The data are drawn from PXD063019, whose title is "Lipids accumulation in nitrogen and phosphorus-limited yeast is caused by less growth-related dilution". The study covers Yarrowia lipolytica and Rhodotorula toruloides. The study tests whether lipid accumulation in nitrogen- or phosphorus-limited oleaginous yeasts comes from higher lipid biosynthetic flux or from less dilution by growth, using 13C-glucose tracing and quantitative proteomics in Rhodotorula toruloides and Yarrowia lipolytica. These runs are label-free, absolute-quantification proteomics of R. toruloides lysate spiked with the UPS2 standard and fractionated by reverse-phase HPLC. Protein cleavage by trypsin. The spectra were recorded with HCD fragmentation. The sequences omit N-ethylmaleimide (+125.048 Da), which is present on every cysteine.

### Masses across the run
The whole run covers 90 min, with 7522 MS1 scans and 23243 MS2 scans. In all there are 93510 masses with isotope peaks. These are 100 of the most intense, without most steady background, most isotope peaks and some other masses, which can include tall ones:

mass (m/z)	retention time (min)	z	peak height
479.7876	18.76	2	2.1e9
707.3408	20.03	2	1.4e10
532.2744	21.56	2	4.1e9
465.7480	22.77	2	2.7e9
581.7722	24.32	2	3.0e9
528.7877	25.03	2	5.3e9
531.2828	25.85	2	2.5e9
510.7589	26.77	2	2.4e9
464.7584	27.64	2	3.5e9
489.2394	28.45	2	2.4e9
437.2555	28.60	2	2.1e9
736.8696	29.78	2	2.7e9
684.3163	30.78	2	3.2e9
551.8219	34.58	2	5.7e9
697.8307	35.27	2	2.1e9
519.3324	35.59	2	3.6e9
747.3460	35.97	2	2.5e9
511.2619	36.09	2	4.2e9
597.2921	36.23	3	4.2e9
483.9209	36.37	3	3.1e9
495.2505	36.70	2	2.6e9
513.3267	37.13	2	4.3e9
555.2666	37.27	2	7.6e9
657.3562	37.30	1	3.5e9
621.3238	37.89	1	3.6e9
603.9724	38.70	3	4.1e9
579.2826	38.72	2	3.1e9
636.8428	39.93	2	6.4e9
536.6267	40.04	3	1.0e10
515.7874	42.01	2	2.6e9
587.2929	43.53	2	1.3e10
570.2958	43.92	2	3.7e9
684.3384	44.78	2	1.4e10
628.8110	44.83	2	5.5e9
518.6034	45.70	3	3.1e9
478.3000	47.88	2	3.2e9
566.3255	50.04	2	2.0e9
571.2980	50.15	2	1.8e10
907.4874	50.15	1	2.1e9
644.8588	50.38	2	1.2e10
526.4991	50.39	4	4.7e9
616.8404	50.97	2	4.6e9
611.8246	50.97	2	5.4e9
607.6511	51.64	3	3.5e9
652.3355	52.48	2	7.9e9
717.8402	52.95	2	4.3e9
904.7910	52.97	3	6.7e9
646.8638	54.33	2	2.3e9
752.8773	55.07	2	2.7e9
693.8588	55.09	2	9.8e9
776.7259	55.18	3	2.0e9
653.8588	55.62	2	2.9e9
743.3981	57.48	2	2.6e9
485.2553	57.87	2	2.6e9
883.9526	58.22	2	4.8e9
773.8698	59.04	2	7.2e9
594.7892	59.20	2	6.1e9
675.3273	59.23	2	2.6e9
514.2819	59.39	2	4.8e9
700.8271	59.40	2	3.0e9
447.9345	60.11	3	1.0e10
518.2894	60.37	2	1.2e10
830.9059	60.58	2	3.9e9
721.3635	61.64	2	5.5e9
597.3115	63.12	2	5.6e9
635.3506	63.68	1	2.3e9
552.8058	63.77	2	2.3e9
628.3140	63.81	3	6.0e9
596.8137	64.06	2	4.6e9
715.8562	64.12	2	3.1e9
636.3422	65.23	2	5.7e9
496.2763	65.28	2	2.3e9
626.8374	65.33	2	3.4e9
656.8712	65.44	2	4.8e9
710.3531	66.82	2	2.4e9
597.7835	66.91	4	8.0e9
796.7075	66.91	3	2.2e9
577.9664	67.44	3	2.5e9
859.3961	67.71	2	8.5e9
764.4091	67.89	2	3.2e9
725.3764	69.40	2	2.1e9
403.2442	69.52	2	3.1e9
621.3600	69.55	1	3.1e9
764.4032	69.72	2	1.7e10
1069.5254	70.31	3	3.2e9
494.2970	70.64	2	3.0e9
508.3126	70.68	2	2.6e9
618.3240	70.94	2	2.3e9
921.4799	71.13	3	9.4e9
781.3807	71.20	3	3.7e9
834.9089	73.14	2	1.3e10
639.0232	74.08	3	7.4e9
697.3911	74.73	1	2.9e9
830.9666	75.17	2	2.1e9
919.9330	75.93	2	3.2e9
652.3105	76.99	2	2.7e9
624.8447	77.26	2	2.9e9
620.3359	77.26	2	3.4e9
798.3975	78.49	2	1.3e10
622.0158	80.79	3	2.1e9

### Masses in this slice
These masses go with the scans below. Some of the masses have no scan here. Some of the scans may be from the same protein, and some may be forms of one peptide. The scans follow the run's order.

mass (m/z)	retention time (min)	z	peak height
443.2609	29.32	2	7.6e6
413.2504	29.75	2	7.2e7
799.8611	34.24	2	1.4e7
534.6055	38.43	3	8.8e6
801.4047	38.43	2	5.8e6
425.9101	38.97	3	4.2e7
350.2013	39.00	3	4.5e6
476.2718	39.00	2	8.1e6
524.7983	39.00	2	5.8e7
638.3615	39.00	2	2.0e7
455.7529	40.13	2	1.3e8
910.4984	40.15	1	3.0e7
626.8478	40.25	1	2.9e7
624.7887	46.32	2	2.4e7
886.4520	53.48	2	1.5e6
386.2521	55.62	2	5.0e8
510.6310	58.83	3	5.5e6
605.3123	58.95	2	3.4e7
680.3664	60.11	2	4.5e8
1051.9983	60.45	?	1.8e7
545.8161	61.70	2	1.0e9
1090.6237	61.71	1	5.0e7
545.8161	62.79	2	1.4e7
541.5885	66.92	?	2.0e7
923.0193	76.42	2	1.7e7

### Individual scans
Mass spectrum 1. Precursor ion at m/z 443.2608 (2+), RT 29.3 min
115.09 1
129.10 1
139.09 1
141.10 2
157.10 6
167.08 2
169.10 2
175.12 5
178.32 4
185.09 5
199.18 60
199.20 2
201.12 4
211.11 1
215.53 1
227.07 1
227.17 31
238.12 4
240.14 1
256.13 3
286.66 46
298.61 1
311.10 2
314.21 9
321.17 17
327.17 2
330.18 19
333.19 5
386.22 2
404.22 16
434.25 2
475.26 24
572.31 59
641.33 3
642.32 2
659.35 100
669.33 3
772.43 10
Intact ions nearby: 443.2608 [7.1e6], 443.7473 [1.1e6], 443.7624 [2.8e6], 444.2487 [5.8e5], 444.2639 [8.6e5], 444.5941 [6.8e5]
Explained peaks:
* 141.10 = PA-CO internal
* 157.10 = SP-CO internal
* 167.08 = SP-H2O internal
* 169.10 = PA internal
* 175.12 = y1+
* 185.09 = SP internal
* 199.18 = a2+
* 201.12 = LS internal
* 227.17 = b2+
* 238.12 = SPA-H2O internal
* 240.14 = PAA internal
* 256.13 = SPA internal
* 286.66 = y6++
* 314.21 = b3+
* 321.17 = y7-H2O++
* 327.17 = SPAA internal
* 330.18 = y7++
* 333.19 = y3+
* 404.22 = y4+
* 434.25 = precursor-H2O++
* 475.26 = y5+
* 572.31 = y6+
* 641.33 = y7-H2O+
* 642.32 = y7-NH3+
* 659.35 = y7+
* 772.43 = y8+
ID: LLSPAASAR [very strong]
Protein: Phosphoribosylformylglycinamidine synthase (FGENESH: predicted gene_6.483, A0A0K3CGM3)

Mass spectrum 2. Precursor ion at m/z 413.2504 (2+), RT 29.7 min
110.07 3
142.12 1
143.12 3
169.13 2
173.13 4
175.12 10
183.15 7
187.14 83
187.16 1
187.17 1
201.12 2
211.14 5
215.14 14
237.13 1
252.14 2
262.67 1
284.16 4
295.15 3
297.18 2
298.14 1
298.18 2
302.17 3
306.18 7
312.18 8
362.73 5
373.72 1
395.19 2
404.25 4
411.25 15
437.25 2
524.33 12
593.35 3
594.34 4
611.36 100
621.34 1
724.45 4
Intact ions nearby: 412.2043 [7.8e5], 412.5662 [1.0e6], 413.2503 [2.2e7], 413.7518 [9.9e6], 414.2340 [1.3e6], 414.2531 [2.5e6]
Explained peaks:
* 110.07 = H immonium
* 173.13 = LS-CO internal
* 175.12 = y1+
* 187.14 = a2+
* 201.12 = LS internal
* 215.14 = b2+
* 237.13 = VH internal
* 262.67 = y4++
* 284.16 = b3-H2O+
* 295.15 = y2-NH3+
* 297.18 = y5-H2O++
* 302.17 = b3+
* 306.18 = y5++
* 312.18 = y2+
* 362.73 = y6++
* 404.25 = precursor-H2O++
* 411.25 = y3+
* 437.25 = SLVH internal
* 524.33 = y4+
* 593.35 = y5-H2O+
* 594.34 = y5-NH3+
* 611.36 = y5+
* 724.45 = y6+
ID: TLSLVHR [very strong]
Protein: 26S proteasome non-ATPase regulatory subunit 3 (AAT19DRAFT_11805, A0A2S9ZVL0)

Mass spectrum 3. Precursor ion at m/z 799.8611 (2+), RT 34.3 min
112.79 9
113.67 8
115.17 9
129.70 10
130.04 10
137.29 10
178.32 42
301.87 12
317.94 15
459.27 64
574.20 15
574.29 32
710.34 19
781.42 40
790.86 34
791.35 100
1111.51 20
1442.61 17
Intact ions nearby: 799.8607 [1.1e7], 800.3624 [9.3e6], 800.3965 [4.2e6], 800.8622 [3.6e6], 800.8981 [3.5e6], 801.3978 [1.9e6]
Explained peaks: nothing assigned
ID: no confident match

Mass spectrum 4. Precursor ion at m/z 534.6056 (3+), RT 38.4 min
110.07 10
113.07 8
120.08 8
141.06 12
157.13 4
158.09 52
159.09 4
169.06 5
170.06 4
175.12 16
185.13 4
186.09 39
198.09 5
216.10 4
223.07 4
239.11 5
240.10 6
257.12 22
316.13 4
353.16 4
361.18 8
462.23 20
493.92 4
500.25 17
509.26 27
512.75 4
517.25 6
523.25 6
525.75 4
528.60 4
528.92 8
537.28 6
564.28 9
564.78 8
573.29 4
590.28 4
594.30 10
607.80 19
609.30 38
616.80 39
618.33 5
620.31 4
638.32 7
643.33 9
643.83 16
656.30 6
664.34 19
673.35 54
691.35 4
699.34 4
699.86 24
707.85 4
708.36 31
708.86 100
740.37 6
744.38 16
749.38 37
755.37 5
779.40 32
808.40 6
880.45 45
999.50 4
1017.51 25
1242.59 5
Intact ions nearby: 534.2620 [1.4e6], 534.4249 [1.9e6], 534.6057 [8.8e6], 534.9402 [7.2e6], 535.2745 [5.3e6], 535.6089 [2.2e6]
Explained peaks:
* 110.07 = H immonium
* 120.08 = F immonium
* 157.13 = AL-CO internal
* 158.09 = a2+
* 169.06 = b2-NH3+
* 175.12 = y1+
* 185.13 = AL internal
* 186.09 = b2+
* 198.09 = SQ-H2O internal
* 216.10 = SQ internal
* 239.11 = b3-H2O+
* 240.10 = b3-NH3+
* 257.12 = b3+
* 353.16 = SQH internal
* 361.18 = y3+
* 462.23 = y4+
* 500.25 = y9-H2O++
* 509.26 = y9++
* 528.60 = precursor-H2O+++
* 564.28 = y10-H2O++
* 564.78 = y10-NH3++
* 573.29 = y10++
* 607.80 = y11-H2O++
* 609.30 = y5+
* 616.80 = y11++
* 664.34 = y12-H2O++
* 673.35 = y12++
* 699.86 = y13-H2O++
* 708.36 = y6+
* 708.86 = y13++
* 744.38 = y14++
* 779.40 = y7+
* 880.45 = y8+
* 999.50 = y9-H2O+
* 1017.51 = y9+
ID: NAALSQHTAVFTADR [very strong]
Protein: 26S proteasome non-ATPase regulatory subunit 3 (AAT19DRAFT_11805, A0A2S9ZVL0)

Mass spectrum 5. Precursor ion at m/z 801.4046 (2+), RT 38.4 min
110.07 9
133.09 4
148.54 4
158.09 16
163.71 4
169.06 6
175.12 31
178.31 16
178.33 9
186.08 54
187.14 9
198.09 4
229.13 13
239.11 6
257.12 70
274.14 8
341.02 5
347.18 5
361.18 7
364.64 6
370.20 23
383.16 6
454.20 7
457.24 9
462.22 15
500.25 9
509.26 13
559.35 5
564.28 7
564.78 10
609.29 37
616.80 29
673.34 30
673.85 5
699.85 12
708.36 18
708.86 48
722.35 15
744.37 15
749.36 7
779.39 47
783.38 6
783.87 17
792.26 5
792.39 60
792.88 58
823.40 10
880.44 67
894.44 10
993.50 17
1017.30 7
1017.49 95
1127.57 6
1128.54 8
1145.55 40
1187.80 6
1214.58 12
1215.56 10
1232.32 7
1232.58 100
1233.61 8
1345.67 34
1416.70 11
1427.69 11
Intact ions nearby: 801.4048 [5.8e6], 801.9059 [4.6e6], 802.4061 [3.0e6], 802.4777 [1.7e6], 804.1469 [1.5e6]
Same neutral mass as scan 4, in a different charge state and at about the same time. Shared peaks include that scan's y7+, y8+, y9+, y9++, y11++, y12++, y13++ and y14++.
Explained peaks:
* 110.07 = H immonium
* 158.09 = a2+
* 169.06 = b2-NH3+
* 175.12 = y1+
* 186.08 = b2+
* 229.13 = a3+
* 239.11 = b3-H2O+
* 257.12 = b3+
* 361.18 = y3+
* 370.20 = b4+
* 454.20 = SQHT internal
* 457.24 = b5+
* 462.22 = y4+
* 500.25 = y9-H2O++
* 509.26 = y9++
* 564.28 = y10-H2O++
* 564.78 = y10-NH3++
* 609.29 = y5+
* 616.80 = y11++
* 673.34 = y12++
* 699.85 = y13-H2O++
* 708.36 = y6+
* 708.86 = y13++
* 722.35 = b7+
* 744.37 = y14++
* 779.39 = y7+
* 792.39 = precursor-H2O++
* 792.88 = precursor-NH3++
* 823.40 = b8+
* 880.44 = y8+
* 894.44 = b9+
* 993.50 = b10+
* 1017.49 = y9+
* 1127.57 = y10-H2O+
* 1128.54 = y10-NH3+
* 1145.55 = y10+
* 1214.58 = y11-H2O+
* 1215.56 = y11-NH3+
* 1232.58 = y11+
* 1345.67 = y12+
* 1416.70 = y13+
* 1427.69 = b14+
ID: NAALSQHTAVFTADR [very strong]
Protein: 26S proteasome non-ATPase regulatory subunit 3 (AAT19DRAFT_11805, A0A2S9ZVL0)

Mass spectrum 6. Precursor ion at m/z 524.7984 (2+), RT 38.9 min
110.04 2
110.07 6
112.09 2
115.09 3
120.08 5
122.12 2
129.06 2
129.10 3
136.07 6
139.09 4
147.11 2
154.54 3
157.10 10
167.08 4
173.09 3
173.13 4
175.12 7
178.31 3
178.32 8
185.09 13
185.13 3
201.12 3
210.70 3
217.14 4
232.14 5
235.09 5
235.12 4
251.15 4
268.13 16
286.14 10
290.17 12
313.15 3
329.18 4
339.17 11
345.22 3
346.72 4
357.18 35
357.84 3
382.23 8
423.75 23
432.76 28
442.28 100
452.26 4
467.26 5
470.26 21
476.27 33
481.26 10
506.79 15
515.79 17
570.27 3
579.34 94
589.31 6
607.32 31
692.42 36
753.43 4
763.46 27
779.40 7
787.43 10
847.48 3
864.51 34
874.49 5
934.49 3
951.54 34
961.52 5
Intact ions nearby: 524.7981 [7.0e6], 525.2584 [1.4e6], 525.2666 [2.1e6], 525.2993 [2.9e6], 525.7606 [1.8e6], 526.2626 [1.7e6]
Explained peaks:
* 110.07 = H immonium
* 112.09 = R-NH3 immonium
* 157.10 = a2+
* 167.08 = b2-H2O+
* 173.09 = TA internal
* 175.12 = y1+
* 185.09 = b2+
* 232.14 = y2+
* 235.12 = HP internal
* 268.13 = b3-H2O+
* 286.14 = b3+
* 290.17 = y5++
* 329.18 = a4+
* 339.17 = b4-H2O+
* 345.22 = y3+
* 346.72 = y6++
* 357.18 = b4+
* 382.23 = y7++
* 423.75 = y8-H2O++
* 432.76 = y8++
* 442.28 = y4+
* 467.26 = y9-H2O++
* 470.26 = b5+
* 476.27 = y9++
* 515.79 = precursor-H2O++
* 579.34 = y5+
* 589.31 = b6-H2O+
* 607.32 = b6+
* 692.42 = y6+
* 763.46 = y7+
* 847.48 = y8-NH3+
* 864.51 = y8+
* 951.54 = y9+
ID: PSTAIHPIGR [very strong]
Protein: Phosphoribosylformylglycinamidine synthase (FGENESH: predicted gene_6.483, A0A0K3CGM3)

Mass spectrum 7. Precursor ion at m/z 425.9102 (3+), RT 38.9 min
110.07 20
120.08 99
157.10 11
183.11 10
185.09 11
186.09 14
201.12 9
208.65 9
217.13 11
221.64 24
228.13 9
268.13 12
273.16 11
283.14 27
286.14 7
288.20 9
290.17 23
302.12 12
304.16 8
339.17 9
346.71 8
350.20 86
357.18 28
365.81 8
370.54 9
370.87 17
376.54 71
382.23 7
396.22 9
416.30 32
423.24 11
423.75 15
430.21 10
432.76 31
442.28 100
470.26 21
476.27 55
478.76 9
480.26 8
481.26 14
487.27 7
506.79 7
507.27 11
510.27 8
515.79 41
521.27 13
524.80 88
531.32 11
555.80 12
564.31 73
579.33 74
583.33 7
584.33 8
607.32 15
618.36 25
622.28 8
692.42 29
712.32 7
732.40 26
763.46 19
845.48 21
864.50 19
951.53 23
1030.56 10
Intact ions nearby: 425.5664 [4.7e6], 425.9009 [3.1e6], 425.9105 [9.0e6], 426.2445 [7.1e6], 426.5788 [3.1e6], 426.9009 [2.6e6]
Against scan 6, this peptide measures about 227.13 Da heavier. Shared peaks include that scan's y6+, y6++, y7+, y7++, y8+, y8++, y9+ and y9++.
Explained peaks:
* 110.07 = H immonium
* 157.10 = GV internal
* 185.09 = PS internal
* 221.64 = y4++
* 228.13 = b3+
* 268.13 = PST-H2O internal
* 286.14 = PST internal
* 290.17 = y5++
* 346.71 = y6++
* 350.20 = y10+++
* 357.18 = PSTA internal
* 382.23 = y7++
* 423.75 = y8-H2O++
* 432.76 = y8++
* 442.28 = y4+
* 470.26 = PSTAI internal
* 476.27 = y9++
* 524.80 = y10++
* 579.33 = y5+
* 607.32 = PSTAIH internal
* 692.42 = y6+
* 763.46 = y7+
* 864.50 = y8+
* 951.53 = y9+
ID: AGVPSTAIHPIGR [very strong]
Protein: Phosphoribosylformylglycinamidine synthase (FGENESH: predicted gene_6.483, A0A0K3CGM3)
Likely interfering peptide: FPGQLNSDLRK (3+, m/z 425.57): y3+ 416.30, b4+ 430.21, y4+ 531.32, y5+ 618.36, y6+ 732.40, y7+ 845.48, y9+ 1030.56

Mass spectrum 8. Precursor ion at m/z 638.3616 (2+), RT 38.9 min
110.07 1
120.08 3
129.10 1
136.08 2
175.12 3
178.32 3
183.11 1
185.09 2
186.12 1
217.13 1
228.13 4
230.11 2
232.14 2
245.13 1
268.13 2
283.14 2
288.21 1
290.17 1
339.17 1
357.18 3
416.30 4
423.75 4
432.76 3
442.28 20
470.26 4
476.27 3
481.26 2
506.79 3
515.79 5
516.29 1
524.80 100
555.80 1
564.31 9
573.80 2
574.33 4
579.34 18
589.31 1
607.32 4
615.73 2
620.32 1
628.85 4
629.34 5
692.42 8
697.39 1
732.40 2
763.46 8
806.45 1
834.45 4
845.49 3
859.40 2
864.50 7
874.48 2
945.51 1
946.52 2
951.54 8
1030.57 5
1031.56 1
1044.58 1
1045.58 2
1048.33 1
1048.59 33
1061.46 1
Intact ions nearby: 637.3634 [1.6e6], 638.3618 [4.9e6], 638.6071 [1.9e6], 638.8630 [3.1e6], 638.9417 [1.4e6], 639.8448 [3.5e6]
Same neutral mass as scan 7, at another charge and at about the same time. Shared peaks include scan 7's y5+, y6+, y7+, y8+, y8++, y9+, y9++ and y10++.
Explained peaks:
* 110.07 = H immonium
* 175.12 = y1+
* 185.09 = PS internal
* 228.13 = b3+
* 232.14 = y2+
* 357.18 = PSTA internal
* 423.75 = y8-H2O++
* 432.76 = y8++
* 442.28 = y4+
* 470.26 = PSTAI internal
* 476.27 = y9++
* 515.79 = y10-H2O++
* 516.29 = y10-NH3++
* 524.80 = y10++
* 574.33 = y11++
* 579.34 = y5+
* 607.32 = PSTAIH internal
* 692.42 = y6+
* 697.39 = b8+
* 763.46 = y7+
* 806.45 = a9+
* 834.45 = b9+
* 864.50 = y8+
* 951.54 = y9+
* 1031.56 = y10-NH3+
* 1044.58 = b11+
* 1048.59 = y10+
ID: AGVPSTAIHPIGR [very strong]
Protein: Phosphoribosylformylglycinamidine synthase (FGENESH: predicted gene_6.483, A0A0K3CGM3)

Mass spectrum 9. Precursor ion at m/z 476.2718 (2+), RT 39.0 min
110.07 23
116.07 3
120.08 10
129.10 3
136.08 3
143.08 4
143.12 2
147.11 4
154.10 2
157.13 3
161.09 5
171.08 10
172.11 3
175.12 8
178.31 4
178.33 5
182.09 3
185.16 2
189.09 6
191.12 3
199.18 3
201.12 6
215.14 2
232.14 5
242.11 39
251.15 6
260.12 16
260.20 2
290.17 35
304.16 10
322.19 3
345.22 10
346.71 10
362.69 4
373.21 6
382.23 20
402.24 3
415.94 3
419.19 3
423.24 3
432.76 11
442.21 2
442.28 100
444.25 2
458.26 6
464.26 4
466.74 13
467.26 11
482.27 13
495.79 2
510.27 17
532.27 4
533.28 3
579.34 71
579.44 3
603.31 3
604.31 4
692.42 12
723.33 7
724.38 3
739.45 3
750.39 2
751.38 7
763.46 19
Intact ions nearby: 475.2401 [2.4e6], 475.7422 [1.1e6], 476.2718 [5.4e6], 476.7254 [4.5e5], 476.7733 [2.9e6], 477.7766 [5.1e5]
Against scan 6, the neutral mass is about 97.05 Da lighter. The two peak together, so the shorter may have broken off the longer in the ion source. Recurring here: scan 6's y4+, y5+, y5++, y6+, y6++, y7+, y7++ and y8++. Shifted by that mass: that scan's b3+ to 189.09 (b2+ here), b4+ to 260.12 (b3+ here), b5+ to 373.21 (b4+ here), b6+ to 510.27 (b5+ here).
Explained peaks:
* 110.07 = H immonium
* 161.09 = a2+
* 171.08 = b2-H2O+
* 175.12 = y1+
* 189.09 = b2+
* 232.14 = y2+
* 242.11 = b3-H2O+
* 251.15 = IH internal
* 260.12 = b3+
* 290.17 = y5++
* 304.16 = b6++
* 322.19 = AIH internal
* 345.22 = a4+
* 346.71 = y6++
* 373.21 = b4+
* 382.23 = y7++
* 423.24 = TAIH internal
* 432.76 = y8++
* 442.28 = y4+
* 467.26 = precursor-H2O++
* 482.27 = a5+
* 510.27 = b5+
* 579.34 = y5+
* 692.42 = y6+
* 763.46 = y7+
ID: STAIHPIGR [very strong]
Protein: Phosphoribosylformylglycinamidine synthase (FGENESH: predicted gene_6.483, A0A0K3CGM3)

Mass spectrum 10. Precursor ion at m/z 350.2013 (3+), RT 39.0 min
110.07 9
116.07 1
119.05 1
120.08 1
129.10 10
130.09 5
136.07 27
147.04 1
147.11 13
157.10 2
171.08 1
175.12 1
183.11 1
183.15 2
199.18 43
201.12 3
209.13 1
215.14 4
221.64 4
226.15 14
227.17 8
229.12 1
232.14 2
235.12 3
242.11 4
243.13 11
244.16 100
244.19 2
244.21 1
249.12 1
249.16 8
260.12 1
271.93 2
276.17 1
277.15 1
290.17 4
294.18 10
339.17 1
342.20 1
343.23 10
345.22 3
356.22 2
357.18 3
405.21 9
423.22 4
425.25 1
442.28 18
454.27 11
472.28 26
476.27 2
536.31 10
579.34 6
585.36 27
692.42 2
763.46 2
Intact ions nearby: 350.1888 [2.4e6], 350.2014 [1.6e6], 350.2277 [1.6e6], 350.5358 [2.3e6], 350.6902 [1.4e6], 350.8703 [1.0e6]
The same neutral mass as scan 6, at another charge and at about the same time. The peaks in common include that scan's y2+, y3+, y4+, y5+, y5++, y6+, y7+ and y9++.
Explained peaks:
* 110.07 = H immonium
* 157.10 = a2+
* 175.12 = y1+
* 221.64 = y4++
* 232.14 = y2+
* 290.17 = y5++
* 339.17 = b4-H2O+
* 345.22 = y3+
* 357.18 = b4+
* 425.25 = y4-NH3+
* 442.28 = y4+
* 476.27 = y9++
* 579.34 = y5+
* 692.42 = y6+
* 763.46 = y7+
ID: PSTAIHPIGR [strong]
Protein: Phosphoribosylformylglycinamidine synthase (FGENESH: predicted gene_6.483, A0A0K3CGM3)

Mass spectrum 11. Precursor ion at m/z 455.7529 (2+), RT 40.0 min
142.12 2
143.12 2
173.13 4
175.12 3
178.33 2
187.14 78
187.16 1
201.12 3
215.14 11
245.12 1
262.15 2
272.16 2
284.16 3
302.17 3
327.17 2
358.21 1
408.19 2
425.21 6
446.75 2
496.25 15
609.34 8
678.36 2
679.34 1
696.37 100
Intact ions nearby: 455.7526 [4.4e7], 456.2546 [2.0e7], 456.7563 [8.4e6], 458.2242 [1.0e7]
Explained peaks:
* 173.13 = IS-CO internal
* 175.12 = y1+
* 187.14 = a2+
* 201.12 = IS internal
* 215.14 = b2+
* 245.12 = y2-NH3+
* 262.15 = y2+
* 272.16 = SLA internal
* 284.16 = b3-H2O+
* 302.17 = b3+
* 408.19 = y3-NH3+
* 425.21 = y3+
* 446.75 = precursor-H2O++
* 496.25 = y4+
* 609.34 = y5+
* 678.36 = y6-H2O+
* 679.34 = y6-NH3+
* 696.37 = y6+
ID: TISLAYSR [very strong]
Protein: 26S proteasome non-ATPase regulatory subunit 3 (AAT19DRAFT_11805, A0A2S9ZVL0)

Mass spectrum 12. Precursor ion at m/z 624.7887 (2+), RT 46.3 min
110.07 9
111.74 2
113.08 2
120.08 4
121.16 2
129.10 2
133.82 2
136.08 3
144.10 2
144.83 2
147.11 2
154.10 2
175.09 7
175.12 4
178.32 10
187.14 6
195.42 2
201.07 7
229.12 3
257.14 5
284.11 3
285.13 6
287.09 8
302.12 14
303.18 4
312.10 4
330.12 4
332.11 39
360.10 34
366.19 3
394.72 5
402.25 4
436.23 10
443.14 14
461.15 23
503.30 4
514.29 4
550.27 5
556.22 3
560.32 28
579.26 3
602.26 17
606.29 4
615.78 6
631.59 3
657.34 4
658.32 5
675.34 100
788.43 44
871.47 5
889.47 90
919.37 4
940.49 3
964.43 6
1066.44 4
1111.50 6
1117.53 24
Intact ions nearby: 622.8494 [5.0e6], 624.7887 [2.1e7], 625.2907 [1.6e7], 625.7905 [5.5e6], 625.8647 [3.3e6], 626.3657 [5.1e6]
Explained peaks:
* 175.12 = y1+
* 229.12 = LD internal
* 303.18 = y2+
* 332.11 = a2+
* 360.10 = b2+
* 394.72 = y7++
* 402.25 = y3+
* 436.23 = y8-H2O++
* 443.14 = b3-H2O+
* 461.15 = b3+
* 503.30 = y4+
* 550.27 = y9-H2O++
* 556.22 = b4-H2O+
* 560.32 = y5+
* 657.34 = y6-H2O+
* 658.32 = y6-NH3+
* 675.34 = y6+
* 788.43 = y7+
* 871.47 = y8-H2O+
* 889.47 = y8+
* 1117.53 = y9+
ID: MCTLDGTVQR [very strong]
Protein: Phosphoribosylformylglycinamidine synthase (FGENESH: predicted gene_6.483, A0A0K3CGM3)

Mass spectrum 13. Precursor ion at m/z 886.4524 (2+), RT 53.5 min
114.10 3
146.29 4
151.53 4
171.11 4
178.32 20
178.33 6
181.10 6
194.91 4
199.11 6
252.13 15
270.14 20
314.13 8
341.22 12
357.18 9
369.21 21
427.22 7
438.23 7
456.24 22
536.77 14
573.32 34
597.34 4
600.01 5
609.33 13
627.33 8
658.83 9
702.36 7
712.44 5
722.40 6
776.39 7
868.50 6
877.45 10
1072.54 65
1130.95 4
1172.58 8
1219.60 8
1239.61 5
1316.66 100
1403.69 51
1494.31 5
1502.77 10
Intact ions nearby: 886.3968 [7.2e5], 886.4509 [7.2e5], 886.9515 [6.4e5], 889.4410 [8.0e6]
Explained peaks:
* 171.11 = a2+
* 181.10 = b2-H2O+
* 199.11 = b2+
* 252.13 = b3-H2O+
* 270.14 = b3+
* 341.22 = a4+
* 357.18 = GGEI internal
* 369.21 = b4+
* 438.23 = b5-H2O+
* 456.24 = b5+
* 536.77 = y12++
* 658.83 = y14++
* 776.39 = y8+
* 877.45 = precursor-H2O++
* 1072.54 = y12+
* 1219.60 = y13+
* 1316.66 = y14+
* 1403.69 = y15+
* 1502.77 = y16+
ID: PTAVSPFPGAATGSGGEIR [strong]
Protein: Phosphoribosylformylglycinamidine synthase (FGENESH: predicted gene_6.483, A0A0K3CGM3)

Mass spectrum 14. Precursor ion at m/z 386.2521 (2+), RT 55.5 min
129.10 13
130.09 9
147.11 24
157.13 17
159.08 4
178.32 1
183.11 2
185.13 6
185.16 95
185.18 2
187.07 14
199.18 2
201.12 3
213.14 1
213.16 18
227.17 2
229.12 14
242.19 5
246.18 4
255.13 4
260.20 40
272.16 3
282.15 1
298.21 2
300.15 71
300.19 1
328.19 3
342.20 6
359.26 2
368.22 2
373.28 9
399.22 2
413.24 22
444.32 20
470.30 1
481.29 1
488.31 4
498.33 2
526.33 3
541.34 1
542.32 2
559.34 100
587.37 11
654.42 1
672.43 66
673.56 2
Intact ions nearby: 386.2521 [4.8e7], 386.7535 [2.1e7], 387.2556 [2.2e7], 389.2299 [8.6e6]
Explained peaks:
* 129.10 = y1-H2O+
* 130.09 = y1-NH3+
* 147.11 = y1+
* 157.13 = AL-CO internal
* 159.08 = DA-CO internal
* 185.13 = AL internal
* 185.16 = a2+
* 187.07 = DA internal
* 199.18 = LL-CO internal
* 201.12 = LD-CO internal
* 213.16 = b2+
* 227.17 = LL internal
* 229.12 = LD internal
* 242.19 = y2-H2O+
* 260.20 = y2+
* 298.21 = ALL internal
* 300.15 = LDA internal
* 300.19 = a3+
* 328.19 = b3+
* 373.28 = y3+
* 399.22 = b4+
* 413.24 = LDAL internal
* 444.32 = y4+
* 559.34 = y5+
* 654.42 = y6-H2O+
* 672.43 = y6+
ID: VLDALLK [moderate] or VLDAILK [very weak]
The sequence fits with Ile and with Leu.
Protein: Phosphoribosylformylglycinamidine synthase (FGENESH: predicted gene_6.483, A0A0K3CGM3)

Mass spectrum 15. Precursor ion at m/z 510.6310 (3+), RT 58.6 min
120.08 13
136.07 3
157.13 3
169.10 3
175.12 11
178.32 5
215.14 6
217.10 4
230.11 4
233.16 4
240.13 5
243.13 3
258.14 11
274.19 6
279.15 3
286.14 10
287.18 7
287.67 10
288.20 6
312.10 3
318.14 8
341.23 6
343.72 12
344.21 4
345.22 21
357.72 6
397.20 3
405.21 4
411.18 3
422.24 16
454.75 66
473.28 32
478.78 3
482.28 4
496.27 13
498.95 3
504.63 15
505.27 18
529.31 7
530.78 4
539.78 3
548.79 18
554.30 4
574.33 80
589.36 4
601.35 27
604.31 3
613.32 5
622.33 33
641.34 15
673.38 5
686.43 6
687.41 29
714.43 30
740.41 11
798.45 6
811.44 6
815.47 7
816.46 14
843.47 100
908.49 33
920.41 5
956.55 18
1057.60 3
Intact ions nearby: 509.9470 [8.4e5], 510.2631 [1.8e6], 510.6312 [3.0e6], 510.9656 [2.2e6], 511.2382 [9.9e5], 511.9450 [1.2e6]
Explained peaks:
* 136.07 = Y immonium
* 157.13 = a2+
* 175.12 = y1+
* 215.14 = IT internal
* 230.11 = TQ internal
* 243.13 = LE internal
* 274.19 = y2+
* 279.15 = y5-NH3++
* 287.67 = y5++
* 341.23 = b3+
* 344.21 = y6++
* 345.22 = y3+
* 357.72 = b6++
* 422.24 = b7++
* 473.28 = y4+
* 478.78 = b8++
* 504.63 = precursor-H2O+++
* 529.31 = b9++
* 574.33 = y5+
* 601.35 = b5+
* 673.38 = y11++
* 686.43 = a6+
* 687.41 = y6+
* 714.43 = b6+
* 798.45 = y7-H2O+
* 815.47 = a7+
* 816.46 = y7+
* 843.47 = b7+
* 956.55 = b8+
* 1057.60 = b9+
ID: ALRPYLEITQAVR [very strong]
Protein: 26S proteasome non-ATPase regulatory subunit 3 (AAT19DRAFT_11805, A0A2S9ZVL0)
Likely interfering peptide: DGIFSTPAVSHEIR (3+, m/z 510.26): b3+ 286.14, y2+ 288.20, y4+ 554.30, y5+ 641.34, y6+ 740.41, y7+ 811.44, y8+ 908.49

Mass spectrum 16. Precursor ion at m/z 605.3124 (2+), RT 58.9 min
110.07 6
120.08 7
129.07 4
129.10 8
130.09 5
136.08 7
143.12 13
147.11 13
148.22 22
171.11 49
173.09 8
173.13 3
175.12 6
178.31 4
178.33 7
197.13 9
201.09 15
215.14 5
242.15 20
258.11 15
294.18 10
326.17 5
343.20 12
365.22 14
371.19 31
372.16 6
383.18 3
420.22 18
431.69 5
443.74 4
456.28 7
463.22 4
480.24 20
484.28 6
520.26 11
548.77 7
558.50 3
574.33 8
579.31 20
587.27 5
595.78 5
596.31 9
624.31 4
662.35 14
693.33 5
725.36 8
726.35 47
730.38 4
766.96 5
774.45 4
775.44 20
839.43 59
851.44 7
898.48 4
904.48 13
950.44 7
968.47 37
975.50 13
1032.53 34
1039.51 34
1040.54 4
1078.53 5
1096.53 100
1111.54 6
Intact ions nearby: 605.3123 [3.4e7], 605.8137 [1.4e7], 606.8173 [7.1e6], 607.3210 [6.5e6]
Explained peaks:
* 120.08 = F immonium
* 129.07 = GA internal
* 129.10 = y1-H2O+
* 130.09 = y1-NH3+
* 143.12 = a2+
* 147.11 = y1+
* 171.11 = b2+
* 173.09 = AE-CO internal
* 201.09 = AE internal
* 242.15 = b3+
* 258.11 = GAE internal
* 294.18 = y2+
* 343.20 = a4+
* 365.22 = y3+
* 371.19 = b4+
* 420.22 = y7++
* 456.28 = a5+
* 480.24 = y4+
* 484.28 = b5+
* 520.26 = y9++
* 548.77 = y10++
* 579.31 = y5+
* 596.31 = precursor-H2O++
* 662.35 = y6-CH4SO+
* 726.35 = y6+
* 730.38 = b7+
* 775.44 = y7-CH4SO+
* 839.43 = y7+
* 904.48 = y8-CH4SO+
* 968.47 = y8+
* 1032.53 = y10-CH4SO+
* 1039.51 = y9+
* 1078.53 = y10-H2O+
* 1096.53 = y10+
ID: IGAEIM(ox)VDAFK [very strong]
Protein: Phosphoribosylformylglycinamidine synthase (FGENESH: predicted gene_6.483, A0A0K3CGM3)

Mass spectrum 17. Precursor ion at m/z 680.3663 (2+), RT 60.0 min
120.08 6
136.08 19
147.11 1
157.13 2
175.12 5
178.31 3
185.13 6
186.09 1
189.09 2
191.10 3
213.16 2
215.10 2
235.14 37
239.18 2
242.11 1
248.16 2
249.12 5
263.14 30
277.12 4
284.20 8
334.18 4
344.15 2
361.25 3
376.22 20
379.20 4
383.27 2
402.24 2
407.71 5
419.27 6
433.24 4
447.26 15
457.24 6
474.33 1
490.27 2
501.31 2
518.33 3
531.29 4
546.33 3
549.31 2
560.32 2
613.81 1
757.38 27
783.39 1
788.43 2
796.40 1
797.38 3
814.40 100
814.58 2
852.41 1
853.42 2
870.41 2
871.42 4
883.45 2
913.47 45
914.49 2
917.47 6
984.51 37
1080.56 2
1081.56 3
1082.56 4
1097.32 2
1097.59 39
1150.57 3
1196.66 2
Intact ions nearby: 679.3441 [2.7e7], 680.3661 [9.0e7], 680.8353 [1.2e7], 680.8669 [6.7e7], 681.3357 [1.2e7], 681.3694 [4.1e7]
Explained peaks:
* 136.08 = Y immonium
* 157.13 = LA-CO internal
* 175.12 = y1+
* 185.13 = LA internal
* 213.16 = VL internal
* 235.14 = a2+
* 263.14 = b2+
* 284.20 = VLA internal
* 376.22 = b3+
* 379.20 = y6++
* 383.27 = VLAV internal
* 407.71 = y7++
* 419.27 = a4+
* 447.26 = b4+
* 457.24 = y8++
* 518.33 = a5+
* 531.29 = y4+
* 546.33 = b5+
* 549.31 = y10++
* 757.38 = y6+
* 796.40 = y7-H2O+
* 797.38 = y7-NH3+
* 814.40 = y7+
* 913.47 = y8+
* 984.51 = y9+
* 1097.59 = y10+
* 1196.66 = y11+
ID: YVLAVGPENLER [very strong]
Protein: Phosphoribosylformylglycinamidine synthase (FGENESH: predicted gene_6.483, A0A0K3CGM3)

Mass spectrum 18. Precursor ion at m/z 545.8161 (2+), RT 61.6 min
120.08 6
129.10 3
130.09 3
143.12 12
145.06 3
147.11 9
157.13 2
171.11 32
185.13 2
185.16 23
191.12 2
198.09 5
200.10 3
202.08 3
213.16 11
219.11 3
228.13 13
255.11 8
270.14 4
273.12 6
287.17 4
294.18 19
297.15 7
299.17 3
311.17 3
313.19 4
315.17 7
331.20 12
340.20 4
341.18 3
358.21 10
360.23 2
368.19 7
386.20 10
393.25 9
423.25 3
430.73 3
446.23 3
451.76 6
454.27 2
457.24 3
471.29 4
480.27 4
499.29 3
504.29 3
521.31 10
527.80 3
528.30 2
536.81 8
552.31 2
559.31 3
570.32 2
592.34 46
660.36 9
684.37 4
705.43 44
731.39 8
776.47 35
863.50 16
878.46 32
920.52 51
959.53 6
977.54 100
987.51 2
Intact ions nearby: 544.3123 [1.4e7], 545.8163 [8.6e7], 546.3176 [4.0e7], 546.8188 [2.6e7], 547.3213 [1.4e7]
Explained peaks:
* 120.08 = F immonium
* 129.10 = y1-H2O+
* 130.09 = y1-NH3+
* 143.12 = a2+
* 145.06 = GS internal
* 147.11 = y1+
* 157.13 = AL-CO internal
* 171.11 = b2+
* 185.13 = AL internal
* 200.10 = AQ internal
* 202.08 = GGS internal
* 228.13 = b3+
* 273.12 = GGSA internal
* 287.17 = a4+
* 294.18 = y2+
* 297.15 = b4-H2O+
* 299.17 = AQV internal
* 313.19 = LAQ internal
* 315.17 = b4+
* 358.21 = a5+
* 368.19 = b5-H2O+
* 386.20 = b5+
* 393.25 = y3+
* 423.25 = y8-H2O++
* 451.76 = y9-H2O++
* 471.29 = a6+
* 480.27 = y10-H2O++
* 499.29 = b6+
* 504.29 = y4-NH3+
* 521.31 = y4+
* 536.81 = precursor-H2O++
* 552.31 = b7-H2O+
* 570.32 = b7+
* 592.34 = y5+
* 705.43 = y6+
* 776.47 = y7+
* 863.50 = y8+
* 920.52 = y9+
* 959.53 = y10-H2O+
* 977.54 = y10+
ID: LGGSALAQVFK [very strong]
Protein: Phosphoribosylformylglycinamidine synthase (FGENESH: predicted gene_6.483, A0A0K3CGM3)

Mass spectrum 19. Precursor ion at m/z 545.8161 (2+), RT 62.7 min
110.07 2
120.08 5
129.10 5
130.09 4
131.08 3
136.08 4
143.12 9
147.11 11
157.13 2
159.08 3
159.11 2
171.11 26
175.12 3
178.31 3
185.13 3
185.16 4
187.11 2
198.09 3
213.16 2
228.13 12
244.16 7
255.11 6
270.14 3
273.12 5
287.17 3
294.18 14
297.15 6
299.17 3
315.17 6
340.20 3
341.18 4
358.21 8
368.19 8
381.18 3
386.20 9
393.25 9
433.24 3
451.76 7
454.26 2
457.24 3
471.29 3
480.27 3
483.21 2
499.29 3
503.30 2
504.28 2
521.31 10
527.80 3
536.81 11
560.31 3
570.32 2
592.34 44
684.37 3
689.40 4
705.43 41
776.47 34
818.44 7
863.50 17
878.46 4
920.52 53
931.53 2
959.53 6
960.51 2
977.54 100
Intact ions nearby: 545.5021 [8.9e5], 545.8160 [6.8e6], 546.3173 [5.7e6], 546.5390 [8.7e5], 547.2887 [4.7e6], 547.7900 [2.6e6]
The same precursor as scan 18. Shared peaks include that scan's y3+, y4+, y5+, y6+, y7+, y8+, y9+ and y10+.
Explained peaks:
* 120.08 = F immonium
* 129.10 = y1-H2O+
* 130.09 = y1-NH3+
* 131.08 = SA-CO internal
* 143.12 = a2+
* 147.11 = y1+
* 157.13 = AL-CO internal
* 159.08 = SA internal
* 171.11 = b2+
* 185.13 = AL internal
* 228.13 = b3+
* 273.12 = GGSA internal
* 287.17 = a4+
* 294.18 = y2+
* 297.15 = b4-H2O+
* 299.17 = AQV internal
* 315.17 = b4+
* 358.21 = a5+
* 368.19 = b5-H2O+
* 386.20 = b5+
* 393.25 = y3+
* 451.76 = y9-H2O++
* 471.29 = a6+
* 480.27 = y10-H2O++
* 499.29 = b6+
* 503.30 = y4-H2O+
* 504.28 = y4-NH3+
* 521.31 = y4+
* 536.81 = precursor-H2O++
* 570.32 = b7+
* 592.34 = y5+
* 705.43 = y6+
* 776.47 = y7+
* 863.50 = y8+
* 920.52 = y9+
* 959.53 = y10-H2O+
* 960.51 = y10-NH3+
* 977.54 = y10+
ID: LGGSALAQVFK [very strong]
Protein: Phosphoribosylformylglycinamidine synthase (FGENESH: predicted gene_6.483, A0A0K3CGM3)

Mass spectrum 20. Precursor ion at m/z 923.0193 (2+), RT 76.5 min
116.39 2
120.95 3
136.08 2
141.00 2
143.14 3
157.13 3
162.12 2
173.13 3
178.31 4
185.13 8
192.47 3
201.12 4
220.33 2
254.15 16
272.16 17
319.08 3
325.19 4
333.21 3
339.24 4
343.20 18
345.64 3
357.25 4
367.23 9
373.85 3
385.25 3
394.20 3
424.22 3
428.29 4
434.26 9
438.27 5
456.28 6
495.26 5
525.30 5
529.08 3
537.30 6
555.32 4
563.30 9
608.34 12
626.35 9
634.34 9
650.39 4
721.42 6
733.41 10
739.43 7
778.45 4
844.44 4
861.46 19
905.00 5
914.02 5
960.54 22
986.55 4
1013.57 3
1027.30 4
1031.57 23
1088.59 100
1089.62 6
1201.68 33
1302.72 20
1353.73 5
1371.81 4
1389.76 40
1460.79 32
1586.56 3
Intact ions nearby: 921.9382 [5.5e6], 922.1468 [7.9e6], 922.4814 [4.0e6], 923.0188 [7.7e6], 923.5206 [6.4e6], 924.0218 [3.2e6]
Explained peaks:
* 157.13 = a2+
* 173.13 = SI-CO internal
* 185.13 = b2+
* 201.12 = SI internal
* 254.15 = b3-H2O+
* 272.16 = b3+
* 333.21 = y3+
* 343.20 = ASIA internal
* 367.23 = b4-H2O+
* 385.25 = b4+
* 428.29 = a5+
* 434.26 = y4+
* 438.27 = b5-H2O+
* 456.28 = b5+
* 525.30 = b6-H2O+
* 563.30 = y5+
* 626.35 = b7-H2O+
* 634.34 = y6+
* 733.41 = y7+
* 739.43 = b8-H2O+
* 844.44 = y8-NH3+
* 861.46 = y8+
* 914.02 = precursor-H2O++
* 960.54 = y9+
* 1013.57 = y10-H2O+
* 1031.57 = y10+
* 1088.59 = y11+
* 1201.68 = y12+
* 1302.72 = y13+
* 1389.76 = y14+
* 1460.79 = y15+
ID: IASIASTLGAVQVAETSVK [very strong]
Protein: L-serine ammonia-lyase (FGENESH: predicted gene_1.760, A0A0K3C5F7)

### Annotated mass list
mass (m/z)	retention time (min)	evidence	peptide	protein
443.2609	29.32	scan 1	LLSPAASAR	Phosphoribosylformylglycinamidine synthase (A0A0K3CGM3)
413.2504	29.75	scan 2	TLSLVHR	26S proteasome non-ATPase regulatory subunit 3 (A0A2S9ZVL0)
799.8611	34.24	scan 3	unknown	-
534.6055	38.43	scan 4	NAALSQHTAVFTADR	26S proteasome non-ATPase regulatory subunit 3 (A0A2S9ZVL0)
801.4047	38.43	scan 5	NAALSQHTAVFTADR	26S proteasome non-ATPase regulatory subunit 3 (A0A2S9ZVL0)
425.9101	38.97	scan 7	AGVPSTAIHPIGR	Phosphoribosylformylglycinamidine synthase (A0A0K3CGM3)
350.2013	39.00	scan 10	PSTAIHPIGR	Phosphoribosylformylglycinamidine synthase (A0A0K3CGM3)
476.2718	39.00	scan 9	STAIHPIGR	Phosphoribosylformylglycinamidine synthase (A0A0K3CGM3)
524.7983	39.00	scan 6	PSTAIHPIGR	Phosphoribosylformylglycinamidine synthase (A0A0K3CGM3)
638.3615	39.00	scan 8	AGVPSTAIHPIGR	Phosphoribosylformylglycinamidine synthase (A0A0K3CGM3)
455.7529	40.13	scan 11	TISLAYSR	26S proteasome non-ATPase regulatory subunit 3 (A0A2S9ZVL0)
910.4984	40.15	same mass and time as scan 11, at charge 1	TISLAYSR	26S proteasome non-ATPase regulatory subunit 3 (A0A2S9ZVL0)
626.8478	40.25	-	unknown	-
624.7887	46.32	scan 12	MCTLDGTVQR	Phosphoribosylformylglycinamidine synthase (A0A0K3CGM3)
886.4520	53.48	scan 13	PTAVSPFPGAATGSGGEIR	Phosphoribosylformylglycinamidine synthase (A0A0K3CGM3)
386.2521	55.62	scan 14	VLDALLK (I or L uncertain)	Phosphoribosylformylglycinamidine synthase (A0A0K3CGM3)
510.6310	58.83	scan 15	ALRPYLEITQAVR	26S proteasome non-ATPase regulatory subunit 3 (A0A2S9ZVL0)
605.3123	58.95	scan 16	IGAEIM(ox)VDAFK	Phosphoribosylformylglycinamidine synthase (A0A0K3CGM3)
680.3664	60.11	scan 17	YVLAVGPENLER	Phosphoribosylformylglycinamidine synthase (A0A0K3CGM3)
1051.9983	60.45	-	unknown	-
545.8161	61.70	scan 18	LGGSALAQVFK	Phosphoribosylformylglycinamidine synthase (A0A0K3CGM3)
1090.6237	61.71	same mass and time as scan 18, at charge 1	LGGSALAQVFK	Phosphoribosylformylglycinamidine synthase (A0A0K3CGM3)
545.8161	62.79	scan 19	LGGSALAQVFK	Phosphoribosylformylglycinamidine synthase (A0A0K3CGM3)
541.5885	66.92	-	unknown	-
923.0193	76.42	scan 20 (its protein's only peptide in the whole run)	IASIASTLGAVQVAETSVK	L-serine ammonia-lyase (A0A0K3C5F7) (rests on one peptide)

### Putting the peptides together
- Scans 1, 6, 7, 8, 9, 10, 12, 13, 14, 16, 17, 18 and 19: 10 peptides of Phosphoribosylformylglycinamidine synthase (FGENESH: predicted gene_6.483, A0A0K3CGM3). These scans cover residues 61-67, 116-125, 332-350, 589-600, 756-764, 894-904, 961-971 and 1006-1018 of its 1370 residues.
- Scans 2, 4, 5, 11 and 15: 4 peptides of 26S proteasome non-ATPase regulatory subunit 3 (AAT19DRAFT_11805, A0A2S9ZVL0). These scans cover residues 363-375, 383-404 and 416-423 of its 565 residues.